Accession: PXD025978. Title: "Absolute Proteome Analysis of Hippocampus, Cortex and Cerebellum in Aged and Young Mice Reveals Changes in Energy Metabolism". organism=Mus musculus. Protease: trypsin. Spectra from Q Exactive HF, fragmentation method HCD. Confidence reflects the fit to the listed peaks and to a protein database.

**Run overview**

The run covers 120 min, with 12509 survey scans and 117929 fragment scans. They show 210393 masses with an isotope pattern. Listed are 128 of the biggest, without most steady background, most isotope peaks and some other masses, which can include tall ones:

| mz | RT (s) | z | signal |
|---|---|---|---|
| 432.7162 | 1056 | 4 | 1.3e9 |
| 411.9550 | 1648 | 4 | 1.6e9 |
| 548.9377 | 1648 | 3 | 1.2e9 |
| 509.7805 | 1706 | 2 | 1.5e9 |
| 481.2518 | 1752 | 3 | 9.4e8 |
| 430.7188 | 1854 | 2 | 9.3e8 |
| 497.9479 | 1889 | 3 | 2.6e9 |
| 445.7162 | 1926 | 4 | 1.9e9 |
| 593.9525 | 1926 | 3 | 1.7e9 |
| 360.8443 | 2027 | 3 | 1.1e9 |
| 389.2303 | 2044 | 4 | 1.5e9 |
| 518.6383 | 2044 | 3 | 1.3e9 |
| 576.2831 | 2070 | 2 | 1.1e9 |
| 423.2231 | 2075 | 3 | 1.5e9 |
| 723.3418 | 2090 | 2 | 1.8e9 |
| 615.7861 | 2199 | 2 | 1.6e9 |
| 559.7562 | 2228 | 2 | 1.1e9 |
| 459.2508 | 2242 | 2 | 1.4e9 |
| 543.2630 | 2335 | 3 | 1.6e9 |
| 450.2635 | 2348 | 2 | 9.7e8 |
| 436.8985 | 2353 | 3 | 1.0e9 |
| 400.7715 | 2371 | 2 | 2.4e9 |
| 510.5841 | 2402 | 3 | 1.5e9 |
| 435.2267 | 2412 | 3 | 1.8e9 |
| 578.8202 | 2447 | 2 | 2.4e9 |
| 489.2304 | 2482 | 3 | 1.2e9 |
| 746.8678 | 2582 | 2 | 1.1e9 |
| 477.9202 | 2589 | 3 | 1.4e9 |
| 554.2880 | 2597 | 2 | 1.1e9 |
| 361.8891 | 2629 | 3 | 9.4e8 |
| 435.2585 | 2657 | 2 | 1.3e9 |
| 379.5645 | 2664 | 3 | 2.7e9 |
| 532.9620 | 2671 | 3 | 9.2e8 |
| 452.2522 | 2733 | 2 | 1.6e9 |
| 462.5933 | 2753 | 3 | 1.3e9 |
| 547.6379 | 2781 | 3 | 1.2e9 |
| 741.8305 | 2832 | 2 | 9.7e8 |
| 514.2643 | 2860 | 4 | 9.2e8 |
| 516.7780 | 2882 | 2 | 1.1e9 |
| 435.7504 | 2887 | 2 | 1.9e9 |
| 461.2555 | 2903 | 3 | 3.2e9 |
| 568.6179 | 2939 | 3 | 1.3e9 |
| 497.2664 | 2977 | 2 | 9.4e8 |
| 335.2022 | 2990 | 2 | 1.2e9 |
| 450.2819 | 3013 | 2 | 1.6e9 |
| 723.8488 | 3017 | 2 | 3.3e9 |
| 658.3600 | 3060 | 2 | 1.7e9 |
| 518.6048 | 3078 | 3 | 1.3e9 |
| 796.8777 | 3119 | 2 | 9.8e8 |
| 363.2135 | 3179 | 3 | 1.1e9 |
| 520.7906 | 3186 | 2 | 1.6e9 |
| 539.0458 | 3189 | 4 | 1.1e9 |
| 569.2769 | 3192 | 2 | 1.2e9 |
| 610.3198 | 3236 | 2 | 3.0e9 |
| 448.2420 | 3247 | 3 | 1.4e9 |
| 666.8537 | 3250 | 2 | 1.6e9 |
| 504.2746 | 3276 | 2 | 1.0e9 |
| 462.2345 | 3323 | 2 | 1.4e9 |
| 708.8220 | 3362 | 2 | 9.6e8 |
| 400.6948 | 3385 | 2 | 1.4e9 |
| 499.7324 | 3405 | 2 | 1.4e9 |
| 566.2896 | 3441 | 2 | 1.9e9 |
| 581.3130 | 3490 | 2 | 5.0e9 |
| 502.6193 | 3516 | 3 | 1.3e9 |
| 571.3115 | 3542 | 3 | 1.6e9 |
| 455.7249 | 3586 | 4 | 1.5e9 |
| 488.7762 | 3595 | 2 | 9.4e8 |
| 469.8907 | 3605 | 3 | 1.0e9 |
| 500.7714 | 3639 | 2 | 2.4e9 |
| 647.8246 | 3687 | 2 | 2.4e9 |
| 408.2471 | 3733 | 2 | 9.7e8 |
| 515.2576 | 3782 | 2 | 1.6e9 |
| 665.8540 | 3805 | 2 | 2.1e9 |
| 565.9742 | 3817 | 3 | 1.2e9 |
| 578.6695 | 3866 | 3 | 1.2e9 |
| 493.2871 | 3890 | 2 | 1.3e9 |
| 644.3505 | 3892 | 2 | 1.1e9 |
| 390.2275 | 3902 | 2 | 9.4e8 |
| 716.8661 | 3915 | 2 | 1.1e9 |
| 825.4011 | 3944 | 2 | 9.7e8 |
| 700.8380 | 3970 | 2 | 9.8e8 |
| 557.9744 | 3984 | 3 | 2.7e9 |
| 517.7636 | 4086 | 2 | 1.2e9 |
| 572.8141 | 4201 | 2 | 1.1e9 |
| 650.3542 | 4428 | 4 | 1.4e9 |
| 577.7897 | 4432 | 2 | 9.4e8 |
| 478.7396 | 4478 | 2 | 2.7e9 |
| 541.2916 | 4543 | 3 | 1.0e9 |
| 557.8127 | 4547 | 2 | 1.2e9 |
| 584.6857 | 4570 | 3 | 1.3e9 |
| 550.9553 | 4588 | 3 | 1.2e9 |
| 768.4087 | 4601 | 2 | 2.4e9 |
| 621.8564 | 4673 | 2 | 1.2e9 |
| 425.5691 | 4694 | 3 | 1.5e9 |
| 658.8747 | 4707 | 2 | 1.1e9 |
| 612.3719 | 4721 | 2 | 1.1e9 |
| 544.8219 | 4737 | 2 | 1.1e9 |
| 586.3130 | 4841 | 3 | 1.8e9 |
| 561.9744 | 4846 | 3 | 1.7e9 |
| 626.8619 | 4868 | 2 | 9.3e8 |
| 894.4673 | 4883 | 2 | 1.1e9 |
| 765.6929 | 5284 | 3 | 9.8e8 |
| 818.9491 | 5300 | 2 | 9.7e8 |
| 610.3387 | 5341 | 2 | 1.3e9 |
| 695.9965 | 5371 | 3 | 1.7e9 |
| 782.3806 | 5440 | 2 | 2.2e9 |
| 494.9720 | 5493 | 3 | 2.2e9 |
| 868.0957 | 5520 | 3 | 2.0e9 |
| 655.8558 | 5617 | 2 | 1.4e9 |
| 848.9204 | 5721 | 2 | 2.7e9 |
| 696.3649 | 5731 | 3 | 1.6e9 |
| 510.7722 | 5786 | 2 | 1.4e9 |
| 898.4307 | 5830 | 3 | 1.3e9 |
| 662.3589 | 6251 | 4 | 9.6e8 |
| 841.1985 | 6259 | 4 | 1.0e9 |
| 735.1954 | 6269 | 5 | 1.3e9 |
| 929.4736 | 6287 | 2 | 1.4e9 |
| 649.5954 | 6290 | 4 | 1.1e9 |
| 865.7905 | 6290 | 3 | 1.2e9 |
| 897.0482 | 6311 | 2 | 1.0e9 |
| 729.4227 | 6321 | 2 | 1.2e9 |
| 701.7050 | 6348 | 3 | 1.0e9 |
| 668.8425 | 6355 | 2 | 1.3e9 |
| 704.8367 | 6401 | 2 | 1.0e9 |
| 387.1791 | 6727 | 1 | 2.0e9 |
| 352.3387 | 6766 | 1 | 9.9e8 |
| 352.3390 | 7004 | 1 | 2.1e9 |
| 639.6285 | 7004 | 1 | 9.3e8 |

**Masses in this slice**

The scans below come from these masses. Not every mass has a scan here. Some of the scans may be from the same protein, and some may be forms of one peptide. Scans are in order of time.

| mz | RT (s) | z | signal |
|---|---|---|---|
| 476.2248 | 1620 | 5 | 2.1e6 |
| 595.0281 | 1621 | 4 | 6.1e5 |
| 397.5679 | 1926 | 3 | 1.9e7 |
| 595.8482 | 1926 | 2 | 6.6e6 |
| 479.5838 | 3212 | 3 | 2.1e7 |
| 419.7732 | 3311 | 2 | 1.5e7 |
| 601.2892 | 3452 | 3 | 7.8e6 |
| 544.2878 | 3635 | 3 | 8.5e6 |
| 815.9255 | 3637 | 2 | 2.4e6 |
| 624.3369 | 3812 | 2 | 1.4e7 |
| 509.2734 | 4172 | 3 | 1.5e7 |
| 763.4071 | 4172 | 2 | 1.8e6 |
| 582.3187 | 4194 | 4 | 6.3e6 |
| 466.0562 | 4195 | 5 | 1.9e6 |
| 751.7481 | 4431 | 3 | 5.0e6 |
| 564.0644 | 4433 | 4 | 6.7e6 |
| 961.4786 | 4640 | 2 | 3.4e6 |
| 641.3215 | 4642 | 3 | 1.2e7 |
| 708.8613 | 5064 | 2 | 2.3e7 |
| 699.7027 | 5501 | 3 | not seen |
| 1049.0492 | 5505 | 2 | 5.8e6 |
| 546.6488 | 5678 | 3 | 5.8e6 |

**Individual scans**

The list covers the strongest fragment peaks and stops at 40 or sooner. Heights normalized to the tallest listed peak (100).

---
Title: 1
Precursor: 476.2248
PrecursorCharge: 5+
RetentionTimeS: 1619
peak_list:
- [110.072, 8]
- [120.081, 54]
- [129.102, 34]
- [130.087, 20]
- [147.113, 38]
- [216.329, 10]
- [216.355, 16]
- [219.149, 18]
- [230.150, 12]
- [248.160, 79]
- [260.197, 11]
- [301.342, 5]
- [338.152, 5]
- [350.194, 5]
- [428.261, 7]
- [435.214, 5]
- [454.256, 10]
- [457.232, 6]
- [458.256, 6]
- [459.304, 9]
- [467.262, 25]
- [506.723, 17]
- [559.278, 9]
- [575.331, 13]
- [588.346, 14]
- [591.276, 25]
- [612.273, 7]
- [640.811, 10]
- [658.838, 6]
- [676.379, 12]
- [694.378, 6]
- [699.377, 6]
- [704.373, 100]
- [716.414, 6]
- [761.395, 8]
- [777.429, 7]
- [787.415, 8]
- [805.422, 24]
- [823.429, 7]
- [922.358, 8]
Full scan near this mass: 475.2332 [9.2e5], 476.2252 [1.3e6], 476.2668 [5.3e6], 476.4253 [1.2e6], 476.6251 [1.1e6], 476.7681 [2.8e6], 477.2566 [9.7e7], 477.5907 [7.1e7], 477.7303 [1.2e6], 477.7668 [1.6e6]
Interpreted peaks:
110.072 imm(H)
120.081 imm(F)
129.102 y1-H2O
130.087 y1-NH3
147.113 y1
338.152 b8+++
350.194 y6-NH3++
457.232 b3
459.304 y4
506.723 b8++
588.346 y5
612.273 b10++
699.377 y6-NH3
Ranked matches:
* YRHVCTHDPNTCSFQEGRVK: good, 90%

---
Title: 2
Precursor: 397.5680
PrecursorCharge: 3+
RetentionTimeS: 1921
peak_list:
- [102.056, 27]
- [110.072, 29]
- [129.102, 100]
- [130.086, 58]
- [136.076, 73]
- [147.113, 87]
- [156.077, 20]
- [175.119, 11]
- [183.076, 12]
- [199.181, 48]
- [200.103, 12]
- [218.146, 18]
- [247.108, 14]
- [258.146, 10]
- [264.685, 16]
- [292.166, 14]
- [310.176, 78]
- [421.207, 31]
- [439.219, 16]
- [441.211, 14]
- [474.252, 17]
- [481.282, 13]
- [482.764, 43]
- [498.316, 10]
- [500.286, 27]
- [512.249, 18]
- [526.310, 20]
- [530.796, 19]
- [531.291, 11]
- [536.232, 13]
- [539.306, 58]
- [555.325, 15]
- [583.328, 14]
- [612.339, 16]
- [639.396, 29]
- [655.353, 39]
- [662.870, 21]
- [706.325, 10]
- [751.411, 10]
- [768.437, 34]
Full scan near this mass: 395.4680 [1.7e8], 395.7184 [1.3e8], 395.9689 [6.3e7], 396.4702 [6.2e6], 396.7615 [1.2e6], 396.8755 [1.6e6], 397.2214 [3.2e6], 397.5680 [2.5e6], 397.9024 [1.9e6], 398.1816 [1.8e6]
Interpreted peaks:
102.056 imm(E)
129.102 y1-H2O
130.086 y1-NH3
136.076 imm(Y)
147.113 y1
199.181 a2
292.166 y2-H2O
310.176 y2
421.207 y3-H2O
439.219 y3
474.252 y7-NH3++
482.764 y7++
526.310 IRQQ internal
530.796 y8-NH3++
539.306 y8++
639.396 b5
Ranked matches:
* LIRQQIEYK: firm, 99%

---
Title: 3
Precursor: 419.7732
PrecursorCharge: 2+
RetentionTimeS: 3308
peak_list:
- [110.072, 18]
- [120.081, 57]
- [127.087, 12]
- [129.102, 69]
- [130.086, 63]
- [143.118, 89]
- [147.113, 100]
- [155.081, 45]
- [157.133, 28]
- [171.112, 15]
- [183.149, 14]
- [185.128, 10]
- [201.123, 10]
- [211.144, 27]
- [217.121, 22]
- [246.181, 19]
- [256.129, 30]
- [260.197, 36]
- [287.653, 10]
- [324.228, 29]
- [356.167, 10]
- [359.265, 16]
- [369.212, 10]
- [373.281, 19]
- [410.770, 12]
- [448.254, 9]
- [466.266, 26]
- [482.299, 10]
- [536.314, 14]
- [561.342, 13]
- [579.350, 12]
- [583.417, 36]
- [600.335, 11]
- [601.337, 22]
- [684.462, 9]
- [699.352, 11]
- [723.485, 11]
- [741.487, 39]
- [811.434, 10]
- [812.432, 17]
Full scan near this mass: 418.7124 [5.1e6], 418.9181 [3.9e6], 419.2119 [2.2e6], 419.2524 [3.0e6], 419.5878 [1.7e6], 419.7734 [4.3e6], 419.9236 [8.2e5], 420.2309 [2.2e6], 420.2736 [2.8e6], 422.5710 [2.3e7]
Interpreted peaks:
127.087 a2
129.102 y1-H2O
130.086 y1-NH3
147.113 y1
155.081 b2
183.149 PI-CO internal
211.144 PI internal
256.129 b3
260.197 y2
324.228 PII internal
369.212 GTPI internal
373.281 y3
410.770 p-H2O++
448.254 b5-H2O
466.266 b5
561.342 b6-H2O
579.350 b6
583.417 y5
684.462 y6
741.487 y7
Ranked matches:
* PGTPIILK: firm, 99%

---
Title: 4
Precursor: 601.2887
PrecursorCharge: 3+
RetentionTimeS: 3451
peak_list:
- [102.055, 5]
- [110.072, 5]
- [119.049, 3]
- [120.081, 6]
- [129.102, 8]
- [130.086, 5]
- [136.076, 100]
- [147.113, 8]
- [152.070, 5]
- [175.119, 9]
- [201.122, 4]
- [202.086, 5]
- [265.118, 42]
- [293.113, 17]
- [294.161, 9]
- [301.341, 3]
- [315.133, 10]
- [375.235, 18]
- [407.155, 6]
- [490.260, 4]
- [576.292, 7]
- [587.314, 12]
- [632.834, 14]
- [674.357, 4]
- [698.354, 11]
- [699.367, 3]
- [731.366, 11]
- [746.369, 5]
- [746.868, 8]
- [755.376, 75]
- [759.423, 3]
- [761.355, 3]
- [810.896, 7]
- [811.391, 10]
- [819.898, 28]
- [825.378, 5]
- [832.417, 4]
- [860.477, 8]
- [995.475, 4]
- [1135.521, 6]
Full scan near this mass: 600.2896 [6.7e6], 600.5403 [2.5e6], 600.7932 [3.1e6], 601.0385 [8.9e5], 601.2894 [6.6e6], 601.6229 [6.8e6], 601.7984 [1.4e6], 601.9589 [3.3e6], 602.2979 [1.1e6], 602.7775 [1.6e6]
Interpreted peaks:
102.055 imm(E)
136.076 imm(Y)
175.119 y1
201.122 SL internal
265.118 a2
293.113 b2
294.161 y5++
375.235 y3
407.155 b3
490.260 y4
576.292 y10++
587.314 y5
632.834 y11++
698.354 y12++
731.366 y7
746.369 y13-H2O++
746.868 y13-NH3++
755.376 y13++
810.896 y14-H2O++
811.391 y14-NH3++
819.898 y14++
832.417 y8
995.475 y9
Ranked matches:
* YENMIRYTGSPDSLR: firm, 99%

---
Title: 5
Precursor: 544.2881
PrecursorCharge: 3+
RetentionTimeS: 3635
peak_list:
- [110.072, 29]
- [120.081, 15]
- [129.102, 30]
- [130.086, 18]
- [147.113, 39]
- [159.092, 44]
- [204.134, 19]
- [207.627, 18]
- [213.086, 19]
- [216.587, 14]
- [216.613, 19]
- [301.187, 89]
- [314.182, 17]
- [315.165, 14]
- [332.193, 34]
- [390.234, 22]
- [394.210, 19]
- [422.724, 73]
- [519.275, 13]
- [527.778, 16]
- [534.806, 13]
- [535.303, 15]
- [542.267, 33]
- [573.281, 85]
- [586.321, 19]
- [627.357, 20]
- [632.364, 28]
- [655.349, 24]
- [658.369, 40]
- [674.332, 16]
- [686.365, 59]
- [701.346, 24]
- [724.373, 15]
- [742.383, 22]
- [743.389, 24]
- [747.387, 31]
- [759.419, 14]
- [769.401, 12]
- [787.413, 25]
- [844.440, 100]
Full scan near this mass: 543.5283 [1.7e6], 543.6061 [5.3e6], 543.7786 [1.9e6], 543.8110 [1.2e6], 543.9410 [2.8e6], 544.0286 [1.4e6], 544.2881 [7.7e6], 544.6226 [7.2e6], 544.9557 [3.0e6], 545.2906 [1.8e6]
Interpreted peaks:
129.102 y1-H2O
130.086 y1-NH3
147.113 y1
213.086 PD internal
390.234 y4
394.210 b7++
422.724 y8++
519.275 y5
573.281 b5
632.364 y6
658.369 a6
686.365 b6
747.387 y7
759.419 a7
769.401 b7-H2O
787.413 b7
844.440 y8
Ranked matches:
* SRTPMITPDLESGVK: firm, 99%

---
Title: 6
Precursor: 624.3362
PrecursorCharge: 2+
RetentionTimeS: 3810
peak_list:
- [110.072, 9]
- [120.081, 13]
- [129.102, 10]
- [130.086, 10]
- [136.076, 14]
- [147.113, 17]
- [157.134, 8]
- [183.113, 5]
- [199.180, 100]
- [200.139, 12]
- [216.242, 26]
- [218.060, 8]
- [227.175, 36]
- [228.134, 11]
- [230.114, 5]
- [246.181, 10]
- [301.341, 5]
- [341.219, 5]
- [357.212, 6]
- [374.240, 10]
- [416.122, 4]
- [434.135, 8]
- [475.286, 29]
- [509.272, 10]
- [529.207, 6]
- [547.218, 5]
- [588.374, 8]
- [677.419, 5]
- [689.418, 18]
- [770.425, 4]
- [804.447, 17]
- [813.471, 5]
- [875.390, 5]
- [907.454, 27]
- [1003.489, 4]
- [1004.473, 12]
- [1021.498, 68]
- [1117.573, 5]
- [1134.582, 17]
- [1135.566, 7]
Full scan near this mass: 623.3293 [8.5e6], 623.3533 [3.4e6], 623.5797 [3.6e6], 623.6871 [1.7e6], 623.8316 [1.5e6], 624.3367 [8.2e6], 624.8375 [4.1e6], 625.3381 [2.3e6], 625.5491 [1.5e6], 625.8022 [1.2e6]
Interpreted peaks:
129.102 y1-H2O
130.086 y1-NH3
147.113 y1
199.180 a2
200.139 LN-CO internal
218.060 NC internal
227.175 b2
228.134 LN internal
230.114 TQ internal
246.181 y2
341.219 b3
357.212 y3-NH3
374.240 y3
434.135 NCDT internal
475.286 y4
588.374 y5
689.418 y6
804.447 y7
907.454 y8
1003.489 y9-H2O
1004.473 y9-NH3
1021.498 y9
1134.582 y10
Ranked matches:
* ILNCDTITQVK: firm, 99%

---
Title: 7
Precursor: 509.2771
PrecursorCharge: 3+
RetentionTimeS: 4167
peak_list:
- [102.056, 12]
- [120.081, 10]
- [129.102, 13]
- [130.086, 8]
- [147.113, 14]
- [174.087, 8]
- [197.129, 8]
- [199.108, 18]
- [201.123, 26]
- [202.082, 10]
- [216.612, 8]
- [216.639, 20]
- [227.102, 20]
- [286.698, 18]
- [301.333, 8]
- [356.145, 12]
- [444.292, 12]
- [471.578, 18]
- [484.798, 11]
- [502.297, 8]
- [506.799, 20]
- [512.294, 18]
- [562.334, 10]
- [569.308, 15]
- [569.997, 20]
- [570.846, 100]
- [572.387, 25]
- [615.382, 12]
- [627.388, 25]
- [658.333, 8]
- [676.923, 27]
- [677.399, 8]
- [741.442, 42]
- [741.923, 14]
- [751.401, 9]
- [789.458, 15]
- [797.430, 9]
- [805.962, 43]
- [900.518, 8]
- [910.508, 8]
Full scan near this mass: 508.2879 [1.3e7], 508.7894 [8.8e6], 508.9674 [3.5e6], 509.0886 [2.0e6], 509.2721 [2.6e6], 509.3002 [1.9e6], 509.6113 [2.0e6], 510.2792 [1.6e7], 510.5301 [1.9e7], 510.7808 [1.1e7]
Interpreted peaks:
102.056 imm(E)
129.102 y1-H2O
130.086 y1-NH3
147.113 y1
471.578 y12+++
484.798 y8++
658.333 y11++
Ranked matches:
* LPEDCPQLLRVDK: good, 90%
Probable co-eluting peptide: LRQNLDGLLNQLK (3+), giving y4 502.297, b4 512.294, y5 615.382, b7 797.430, y8 900.518, b8 910.508

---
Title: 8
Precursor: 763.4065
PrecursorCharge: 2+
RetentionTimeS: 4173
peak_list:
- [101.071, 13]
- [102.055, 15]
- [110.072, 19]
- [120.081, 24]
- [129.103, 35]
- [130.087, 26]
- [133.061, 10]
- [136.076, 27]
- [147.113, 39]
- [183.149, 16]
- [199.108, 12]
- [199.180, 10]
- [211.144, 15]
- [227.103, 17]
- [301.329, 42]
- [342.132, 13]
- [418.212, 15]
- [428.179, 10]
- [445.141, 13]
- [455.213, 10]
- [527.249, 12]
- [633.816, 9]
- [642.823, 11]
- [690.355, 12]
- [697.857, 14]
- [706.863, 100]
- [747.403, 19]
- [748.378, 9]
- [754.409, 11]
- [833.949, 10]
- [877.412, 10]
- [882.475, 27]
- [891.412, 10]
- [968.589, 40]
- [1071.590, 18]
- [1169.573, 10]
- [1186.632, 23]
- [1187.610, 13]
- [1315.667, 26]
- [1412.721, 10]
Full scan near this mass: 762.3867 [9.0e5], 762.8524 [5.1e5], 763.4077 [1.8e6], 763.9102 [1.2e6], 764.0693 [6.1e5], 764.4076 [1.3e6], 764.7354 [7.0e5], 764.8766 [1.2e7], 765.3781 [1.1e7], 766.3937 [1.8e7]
Interpreted peaks:
101.071 imm(Q)
102.055 imm(E)
129.103 y1-H2O
130.087 y1-NH3
147.113 y1
183.149 a2
199.108 PE-CO internal
211.144 b2
227.103 PE internal
342.132 PED internal
445.141 PEDC internal
455.213 b4
690.355 b12++
697.857 y12-H2O++
706.863 y12++
968.589 y8
1071.590 y9
1186.632 y10
1315.667 y11
1412.721 y12
Ranked matches:
* LPEDCPQLLRVDK: firm, 99%

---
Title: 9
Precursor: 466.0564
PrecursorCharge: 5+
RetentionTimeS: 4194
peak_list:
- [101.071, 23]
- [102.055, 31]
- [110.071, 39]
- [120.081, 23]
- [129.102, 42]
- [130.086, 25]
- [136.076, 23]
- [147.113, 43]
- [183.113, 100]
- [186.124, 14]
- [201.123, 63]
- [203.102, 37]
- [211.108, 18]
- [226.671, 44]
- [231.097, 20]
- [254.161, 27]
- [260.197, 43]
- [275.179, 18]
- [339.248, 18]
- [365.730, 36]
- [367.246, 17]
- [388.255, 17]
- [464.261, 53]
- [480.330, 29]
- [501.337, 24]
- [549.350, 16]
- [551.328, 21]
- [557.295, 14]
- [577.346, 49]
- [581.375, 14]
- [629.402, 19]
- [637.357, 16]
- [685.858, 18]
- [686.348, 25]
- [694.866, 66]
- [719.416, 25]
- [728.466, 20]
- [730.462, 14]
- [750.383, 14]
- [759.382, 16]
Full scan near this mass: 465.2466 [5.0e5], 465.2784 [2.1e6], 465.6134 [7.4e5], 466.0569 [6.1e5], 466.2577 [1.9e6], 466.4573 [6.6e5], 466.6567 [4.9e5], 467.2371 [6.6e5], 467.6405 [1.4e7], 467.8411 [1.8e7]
Interpreted peaks:
101.071 imm(Q)
102.055 a1
110.071 imm(H)
129.102 y1-H2O
130.086 y1-NH3
147.113 y1
201.123 a2
203.102 TE-CO internal
211.108 b2-H2O
231.097 TE internal
254.161 PR internal
260.197 y2
367.246 PRI internal
388.255 y3
464.261 b4-H2O
480.330 PRII internal
501.337 y4
551.328 y9++
577.346 b5-H2O
581.375 PRIIT internal
629.402 y5
637.357 y11++
685.858 y12-H2O++
686.348 y12-NH3++
694.866 y12++
728.466 y6
750.383 y13-H2O++
759.382 y13++
Ranked matches:
* EVPRIITEN[+0.9840]GDHHVVQLQLK: firm, 98%

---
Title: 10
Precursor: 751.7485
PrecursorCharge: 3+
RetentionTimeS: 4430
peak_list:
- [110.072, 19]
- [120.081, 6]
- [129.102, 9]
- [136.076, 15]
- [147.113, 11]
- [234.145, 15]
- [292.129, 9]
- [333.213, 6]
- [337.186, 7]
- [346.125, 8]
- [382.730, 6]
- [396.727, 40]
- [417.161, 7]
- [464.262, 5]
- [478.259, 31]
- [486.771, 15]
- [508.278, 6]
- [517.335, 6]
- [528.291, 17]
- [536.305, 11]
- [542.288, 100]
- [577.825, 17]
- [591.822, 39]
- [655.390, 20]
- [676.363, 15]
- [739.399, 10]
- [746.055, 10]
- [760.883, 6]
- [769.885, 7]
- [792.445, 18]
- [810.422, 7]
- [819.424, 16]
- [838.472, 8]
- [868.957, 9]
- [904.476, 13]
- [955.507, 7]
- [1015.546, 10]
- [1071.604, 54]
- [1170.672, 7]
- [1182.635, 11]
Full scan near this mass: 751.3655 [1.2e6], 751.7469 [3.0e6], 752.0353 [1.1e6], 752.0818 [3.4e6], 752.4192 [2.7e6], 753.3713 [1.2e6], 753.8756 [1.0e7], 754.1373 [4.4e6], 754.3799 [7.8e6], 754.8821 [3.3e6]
Interpreted peaks:
110.072 imm(H)
129.102 y1-H2O
136.076 imm(Y)
147.113 y1
234.145 y2
292.129 YQ internal
333.213 y3
396.727 b7++
478.259 b8++
517.335 y5
536.305 y11++
542.288 b9++
591.822 b10++
655.390 b6
760.883 b14-H2O++
769.885 b14++
792.445 b7
810.422 b15-H2O++
819.424 b15++
868.957 b16++
904.476 b17++
955.507 b8
1071.604 y11
1170.672 y12
1182.635 b10
Ranked matches:
* RLNTVAHYQVPDGSVVALVSK: firm, 99%

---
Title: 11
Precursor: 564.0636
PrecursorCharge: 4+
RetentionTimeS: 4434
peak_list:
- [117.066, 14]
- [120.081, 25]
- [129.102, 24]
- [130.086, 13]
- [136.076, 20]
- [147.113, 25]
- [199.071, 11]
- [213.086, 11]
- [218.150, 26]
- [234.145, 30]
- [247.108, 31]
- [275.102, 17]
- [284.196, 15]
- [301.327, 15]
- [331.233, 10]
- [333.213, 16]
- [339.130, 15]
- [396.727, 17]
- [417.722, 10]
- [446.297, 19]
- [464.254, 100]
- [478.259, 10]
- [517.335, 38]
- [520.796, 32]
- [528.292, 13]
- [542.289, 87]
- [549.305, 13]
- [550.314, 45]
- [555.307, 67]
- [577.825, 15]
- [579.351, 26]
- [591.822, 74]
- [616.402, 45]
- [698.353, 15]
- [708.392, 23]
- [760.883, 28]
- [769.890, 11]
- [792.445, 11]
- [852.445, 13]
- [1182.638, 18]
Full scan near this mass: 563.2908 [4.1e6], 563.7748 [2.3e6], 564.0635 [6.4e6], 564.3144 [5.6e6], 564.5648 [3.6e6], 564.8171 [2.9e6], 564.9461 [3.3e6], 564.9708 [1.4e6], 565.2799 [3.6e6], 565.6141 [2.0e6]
The same neutral mass as scan 10, at another charge and at about the same time. The peaks in common include scan 10's b9++, b10, b10++, b14++, y1, y2, y3 and y5.
Interpreted peaks:
129.102 y1-H2O
130.086 y1-NH3
136.076 imm(Y)
147.113 y1
213.086 PD internal
234.145 y2
284.196 VAL internal
333.213 y3
396.727 b7++
446.297 y4
478.259 b8++
517.335 y5
542.289 b9++
591.822 b10++
616.402 y6
760.883 b14-H2O++
769.890 b14++
792.445 b7
1182.638 b10
Ranked matches:
* RLNTVAHYQVPDGSVVALVSK: firm, 99%

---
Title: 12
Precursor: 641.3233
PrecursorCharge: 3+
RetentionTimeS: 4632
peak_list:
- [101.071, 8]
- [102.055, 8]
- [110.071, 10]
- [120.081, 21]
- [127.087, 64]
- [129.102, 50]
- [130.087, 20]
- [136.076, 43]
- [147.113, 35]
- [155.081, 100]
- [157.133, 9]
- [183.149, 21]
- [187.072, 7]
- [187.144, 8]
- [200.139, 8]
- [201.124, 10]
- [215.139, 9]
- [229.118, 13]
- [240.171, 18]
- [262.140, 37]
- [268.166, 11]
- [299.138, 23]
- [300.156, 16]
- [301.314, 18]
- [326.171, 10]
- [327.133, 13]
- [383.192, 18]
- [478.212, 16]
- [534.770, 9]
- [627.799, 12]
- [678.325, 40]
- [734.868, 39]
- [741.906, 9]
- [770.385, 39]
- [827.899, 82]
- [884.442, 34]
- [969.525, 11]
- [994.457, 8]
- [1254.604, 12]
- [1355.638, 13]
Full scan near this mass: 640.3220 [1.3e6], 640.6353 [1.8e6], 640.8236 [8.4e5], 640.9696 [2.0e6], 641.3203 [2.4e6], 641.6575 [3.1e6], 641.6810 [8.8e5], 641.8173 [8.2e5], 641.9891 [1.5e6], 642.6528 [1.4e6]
Interpreted peaks:
102.055 imm(E)
127.087 a2
129.102 y1-H2O
130.087 y1-NH3
136.076 imm(Y)
147.113 y1
155.081 b2
187.072 DA internal
187.144 IT-CO internal
201.124 SL internal
215.139 IT internal
229.118 ID internal
240.171 a3
262.140 y2
268.166 b3
300.156 IDA internal
326.171 PID internal
383.192 b4
478.212 y4
534.770 y9++
627.799 y11++
678.325 y6
734.868 y13++
770.385 y14++
827.899 y15++
884.442 y16++
1254.604 y11
1355.638 y12
Ranked matches:
* GPIDAITGEARYSLSEDK: firm, 99%

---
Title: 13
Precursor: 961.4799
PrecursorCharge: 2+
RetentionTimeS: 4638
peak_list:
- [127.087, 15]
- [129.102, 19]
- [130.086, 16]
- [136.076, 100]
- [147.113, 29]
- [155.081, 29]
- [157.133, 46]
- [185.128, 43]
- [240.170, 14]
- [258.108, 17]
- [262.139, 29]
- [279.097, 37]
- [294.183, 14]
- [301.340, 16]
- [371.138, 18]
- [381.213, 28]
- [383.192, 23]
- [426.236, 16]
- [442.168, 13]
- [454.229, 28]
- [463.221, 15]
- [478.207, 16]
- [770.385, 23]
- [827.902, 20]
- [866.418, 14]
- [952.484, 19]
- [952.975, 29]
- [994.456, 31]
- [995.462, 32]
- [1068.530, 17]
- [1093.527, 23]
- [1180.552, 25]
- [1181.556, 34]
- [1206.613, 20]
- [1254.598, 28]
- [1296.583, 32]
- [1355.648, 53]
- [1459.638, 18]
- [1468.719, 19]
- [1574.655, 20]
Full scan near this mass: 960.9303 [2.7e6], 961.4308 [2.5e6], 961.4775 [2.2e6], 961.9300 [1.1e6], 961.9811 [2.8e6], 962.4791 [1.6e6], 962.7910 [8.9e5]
The same neutral mass as scan 12, at another charge and at about the same time. Shared peaks include that scan's b2, b4, y1, y2, y11, y12, y14++ and y15++.
Interpreted peaks:
127.087 a2
129.102 y1-H2O
130.086 y1-NH3
136.076 imm(Y)
147.113 y1
155.081 b2
157.133 AI-CO internal
185.128 AI internal
240.170 a3
258.108 GEA internal
262.139 y2
383.192 b4
426.236 a5
454.229 b5
770.385 y14++
827.902 y15++
1068.530 y9
1180.552 y10-NH3
1181.556 y10-NH3 M+1
1254.598 y11
1355.648 y12
1468.719 y13
Ranked matches:
* GPIDAITGEARYSLSEDK: firm, 99%

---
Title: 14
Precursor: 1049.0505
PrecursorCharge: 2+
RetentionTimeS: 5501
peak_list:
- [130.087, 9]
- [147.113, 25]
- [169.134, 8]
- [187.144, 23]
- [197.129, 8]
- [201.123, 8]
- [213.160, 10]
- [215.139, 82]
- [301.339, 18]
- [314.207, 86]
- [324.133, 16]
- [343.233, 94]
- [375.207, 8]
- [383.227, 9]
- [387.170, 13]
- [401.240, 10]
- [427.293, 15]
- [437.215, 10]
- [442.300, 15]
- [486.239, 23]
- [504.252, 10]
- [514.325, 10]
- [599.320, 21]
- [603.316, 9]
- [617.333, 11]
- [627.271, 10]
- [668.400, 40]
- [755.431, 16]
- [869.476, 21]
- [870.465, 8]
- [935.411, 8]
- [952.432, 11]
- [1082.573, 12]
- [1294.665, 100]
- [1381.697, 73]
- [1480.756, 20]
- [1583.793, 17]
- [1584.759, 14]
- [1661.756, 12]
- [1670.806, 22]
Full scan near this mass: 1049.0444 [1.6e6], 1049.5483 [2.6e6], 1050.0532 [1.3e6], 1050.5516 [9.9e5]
Interpreted peaks:
130.087 y1-NH3
147.113 y1
187.144 a2
197.129 b2-H2O
201.123 LS internal
213.160 LV internal
215.139 b2
314.207 b3
343.233 y3
387.170 CVSP internal
427.293 b4
442.300 y4
514.325 b5
617.333 b6
627.271 PDNVNS internal
668.400 y6
755.431 y7
869.476 y8
1082.573 y10
1294.665 y12
1381.697 y13
1480.756 y14
1583.793 y15
1670.806 y16
Ranked matches:
* TLVLSCVSPDNVNSPEVPVK: firm, 99%

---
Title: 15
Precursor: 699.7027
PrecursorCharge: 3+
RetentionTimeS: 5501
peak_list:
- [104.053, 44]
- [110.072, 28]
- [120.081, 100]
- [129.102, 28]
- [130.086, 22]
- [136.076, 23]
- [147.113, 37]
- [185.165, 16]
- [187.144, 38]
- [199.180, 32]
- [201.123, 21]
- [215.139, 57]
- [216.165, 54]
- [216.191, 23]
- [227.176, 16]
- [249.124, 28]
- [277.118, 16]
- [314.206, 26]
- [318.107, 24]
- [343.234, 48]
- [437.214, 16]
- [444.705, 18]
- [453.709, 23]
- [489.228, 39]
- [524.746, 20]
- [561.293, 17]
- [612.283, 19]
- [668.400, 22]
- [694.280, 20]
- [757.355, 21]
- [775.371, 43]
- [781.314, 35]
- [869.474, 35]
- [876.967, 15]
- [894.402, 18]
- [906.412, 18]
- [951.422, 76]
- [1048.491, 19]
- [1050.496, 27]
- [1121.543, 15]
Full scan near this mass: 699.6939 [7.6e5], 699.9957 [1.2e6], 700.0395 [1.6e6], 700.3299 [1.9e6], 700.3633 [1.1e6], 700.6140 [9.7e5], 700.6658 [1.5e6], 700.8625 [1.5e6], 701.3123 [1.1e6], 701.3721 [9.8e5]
Same neutral mass as scan 14, in a different charge state and at about the same time. The peaks in common include that scan's b2, b3, y1, y3, y6 and y8.
Interpreted peaks:
129.102 y1-H2O
130.086 y1-NH3
147.113 y1
187.144 a2
215.139 b2
314.206 b3
343.234 y3
668.400 y6
869.474 y8
Ranked matches:
* TLVLSCVSPDNVNSPEVPVK: good, 90%
Probable co-eluting peptide: DAHLPPGSMAAVGLSWEECK (3+), giving b4 437.214, b8 775.371, y6 781.314, y7 894.402, b9 906.412, y8 951.422, b11 1048.491, y9 1050.496

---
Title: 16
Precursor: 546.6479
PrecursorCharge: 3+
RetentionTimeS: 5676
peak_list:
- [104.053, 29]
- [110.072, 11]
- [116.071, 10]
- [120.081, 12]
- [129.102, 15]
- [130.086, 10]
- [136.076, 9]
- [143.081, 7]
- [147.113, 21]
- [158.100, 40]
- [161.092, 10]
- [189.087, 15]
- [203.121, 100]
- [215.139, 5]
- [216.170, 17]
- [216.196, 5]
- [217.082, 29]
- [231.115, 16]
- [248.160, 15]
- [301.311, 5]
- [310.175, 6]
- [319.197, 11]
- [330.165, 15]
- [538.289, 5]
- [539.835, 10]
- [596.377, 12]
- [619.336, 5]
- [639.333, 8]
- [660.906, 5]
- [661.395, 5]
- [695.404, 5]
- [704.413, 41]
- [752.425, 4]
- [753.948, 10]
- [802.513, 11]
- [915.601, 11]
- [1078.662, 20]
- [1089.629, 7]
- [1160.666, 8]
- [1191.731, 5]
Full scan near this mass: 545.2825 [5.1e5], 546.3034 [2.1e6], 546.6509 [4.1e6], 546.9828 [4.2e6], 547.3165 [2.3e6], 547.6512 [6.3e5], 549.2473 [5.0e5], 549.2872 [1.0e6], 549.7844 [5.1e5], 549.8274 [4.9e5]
Interpreted peaks:
104.053 imm(M)
116.071 y2-NH3++
129.102 y1-H2O
130.086 y1-NH3
136.076 imm(Y)
147.113 y1
189.087 SE-CO internal
203.121 a2
215.139 LT internal
217.082 SE internal
231.115 b2
248.160 y2
319.197 y3
330.165 SEI internal
538.289 b9-H2O++
539.835 y9++
596.377 y10++
695.404 y12-H2O++
704.413 y12++
753.948 y13++
802.513 y7
915.601 y8
1078.662 y9
Ranked matches:
* MVSEIYLTRLLATK: firm, 99%

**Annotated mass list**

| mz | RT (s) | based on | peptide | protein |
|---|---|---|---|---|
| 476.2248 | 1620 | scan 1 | YRHVCTHDPNTCSFQEGRVK | Plxna4 |
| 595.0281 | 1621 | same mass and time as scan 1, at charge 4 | YRHVCTHDPNTCSFQEGRVK | Plxna4 |
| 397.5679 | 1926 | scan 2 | LIRQQIEYK | Plxna4 (or a close relative) |
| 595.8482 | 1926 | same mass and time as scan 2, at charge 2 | LIRQQIEYK | Plxna4 (or a close relative) |
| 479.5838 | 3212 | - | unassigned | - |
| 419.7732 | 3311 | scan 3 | PGTPIILK | Plxna4 |
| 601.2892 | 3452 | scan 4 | YENMIRYTGSPDSLR | Plxna4 |
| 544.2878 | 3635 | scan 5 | SRTPMITPDLESGVK | Plxna4 |
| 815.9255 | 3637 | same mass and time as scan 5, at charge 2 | SRTPMITPDLESGVK | Plxna4 |
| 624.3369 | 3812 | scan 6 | ILNCDTITQVK | Plxna4 |
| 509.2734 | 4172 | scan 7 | LPEDCPQLLRVDK | Plxna4 |
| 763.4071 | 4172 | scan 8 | LPEDCPQLLRVDK | Plxna4 |
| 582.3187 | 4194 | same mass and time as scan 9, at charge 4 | EVPRIITEN[+0.9840]GDHHVVQLQLK | Plxna4 |
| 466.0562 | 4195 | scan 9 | EVPRIITEN[+0.9840]GDHHVVQLQLK | Plxna4 |
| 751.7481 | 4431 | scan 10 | RLNTVAHYQVPDGSVVALVSK | Plxna4 |
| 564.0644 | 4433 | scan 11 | RLNTVAHYQVPDGSVVALVSK | Plxna4 |
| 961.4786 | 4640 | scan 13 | GPIDAITGEARYSLSEDK | Plxna4 (or a close relative) |
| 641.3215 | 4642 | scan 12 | GPIDAITGEARYSLSEDK | Plxna4 (or a close relative) |
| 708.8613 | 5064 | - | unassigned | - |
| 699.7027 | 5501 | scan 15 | TLVLSCVSPDNVNSPEVPVK | Plxna4 |
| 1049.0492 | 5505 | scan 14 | TLVLSCVSPDNVNSPEVPVK | Plxna4 |
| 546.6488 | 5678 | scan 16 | MVSEIYLTRLLATK | Plxna4 (or a close relative) |

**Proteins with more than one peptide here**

- Scans 1, 2, 3, 4, 5, 6, 7, 8, 9, 10, 11, 12, 13, 14, 15 and 16: 12 peptides of Plexin-A4 (Plxna4, Q80UG2). These scans cover residues 618-637, 676-708, 1156-1163, 1471-1528, 1579-1599, 1620-1649 and 1671-1684 of its 1893 residues. 3 of the peptides could also come from a close relative.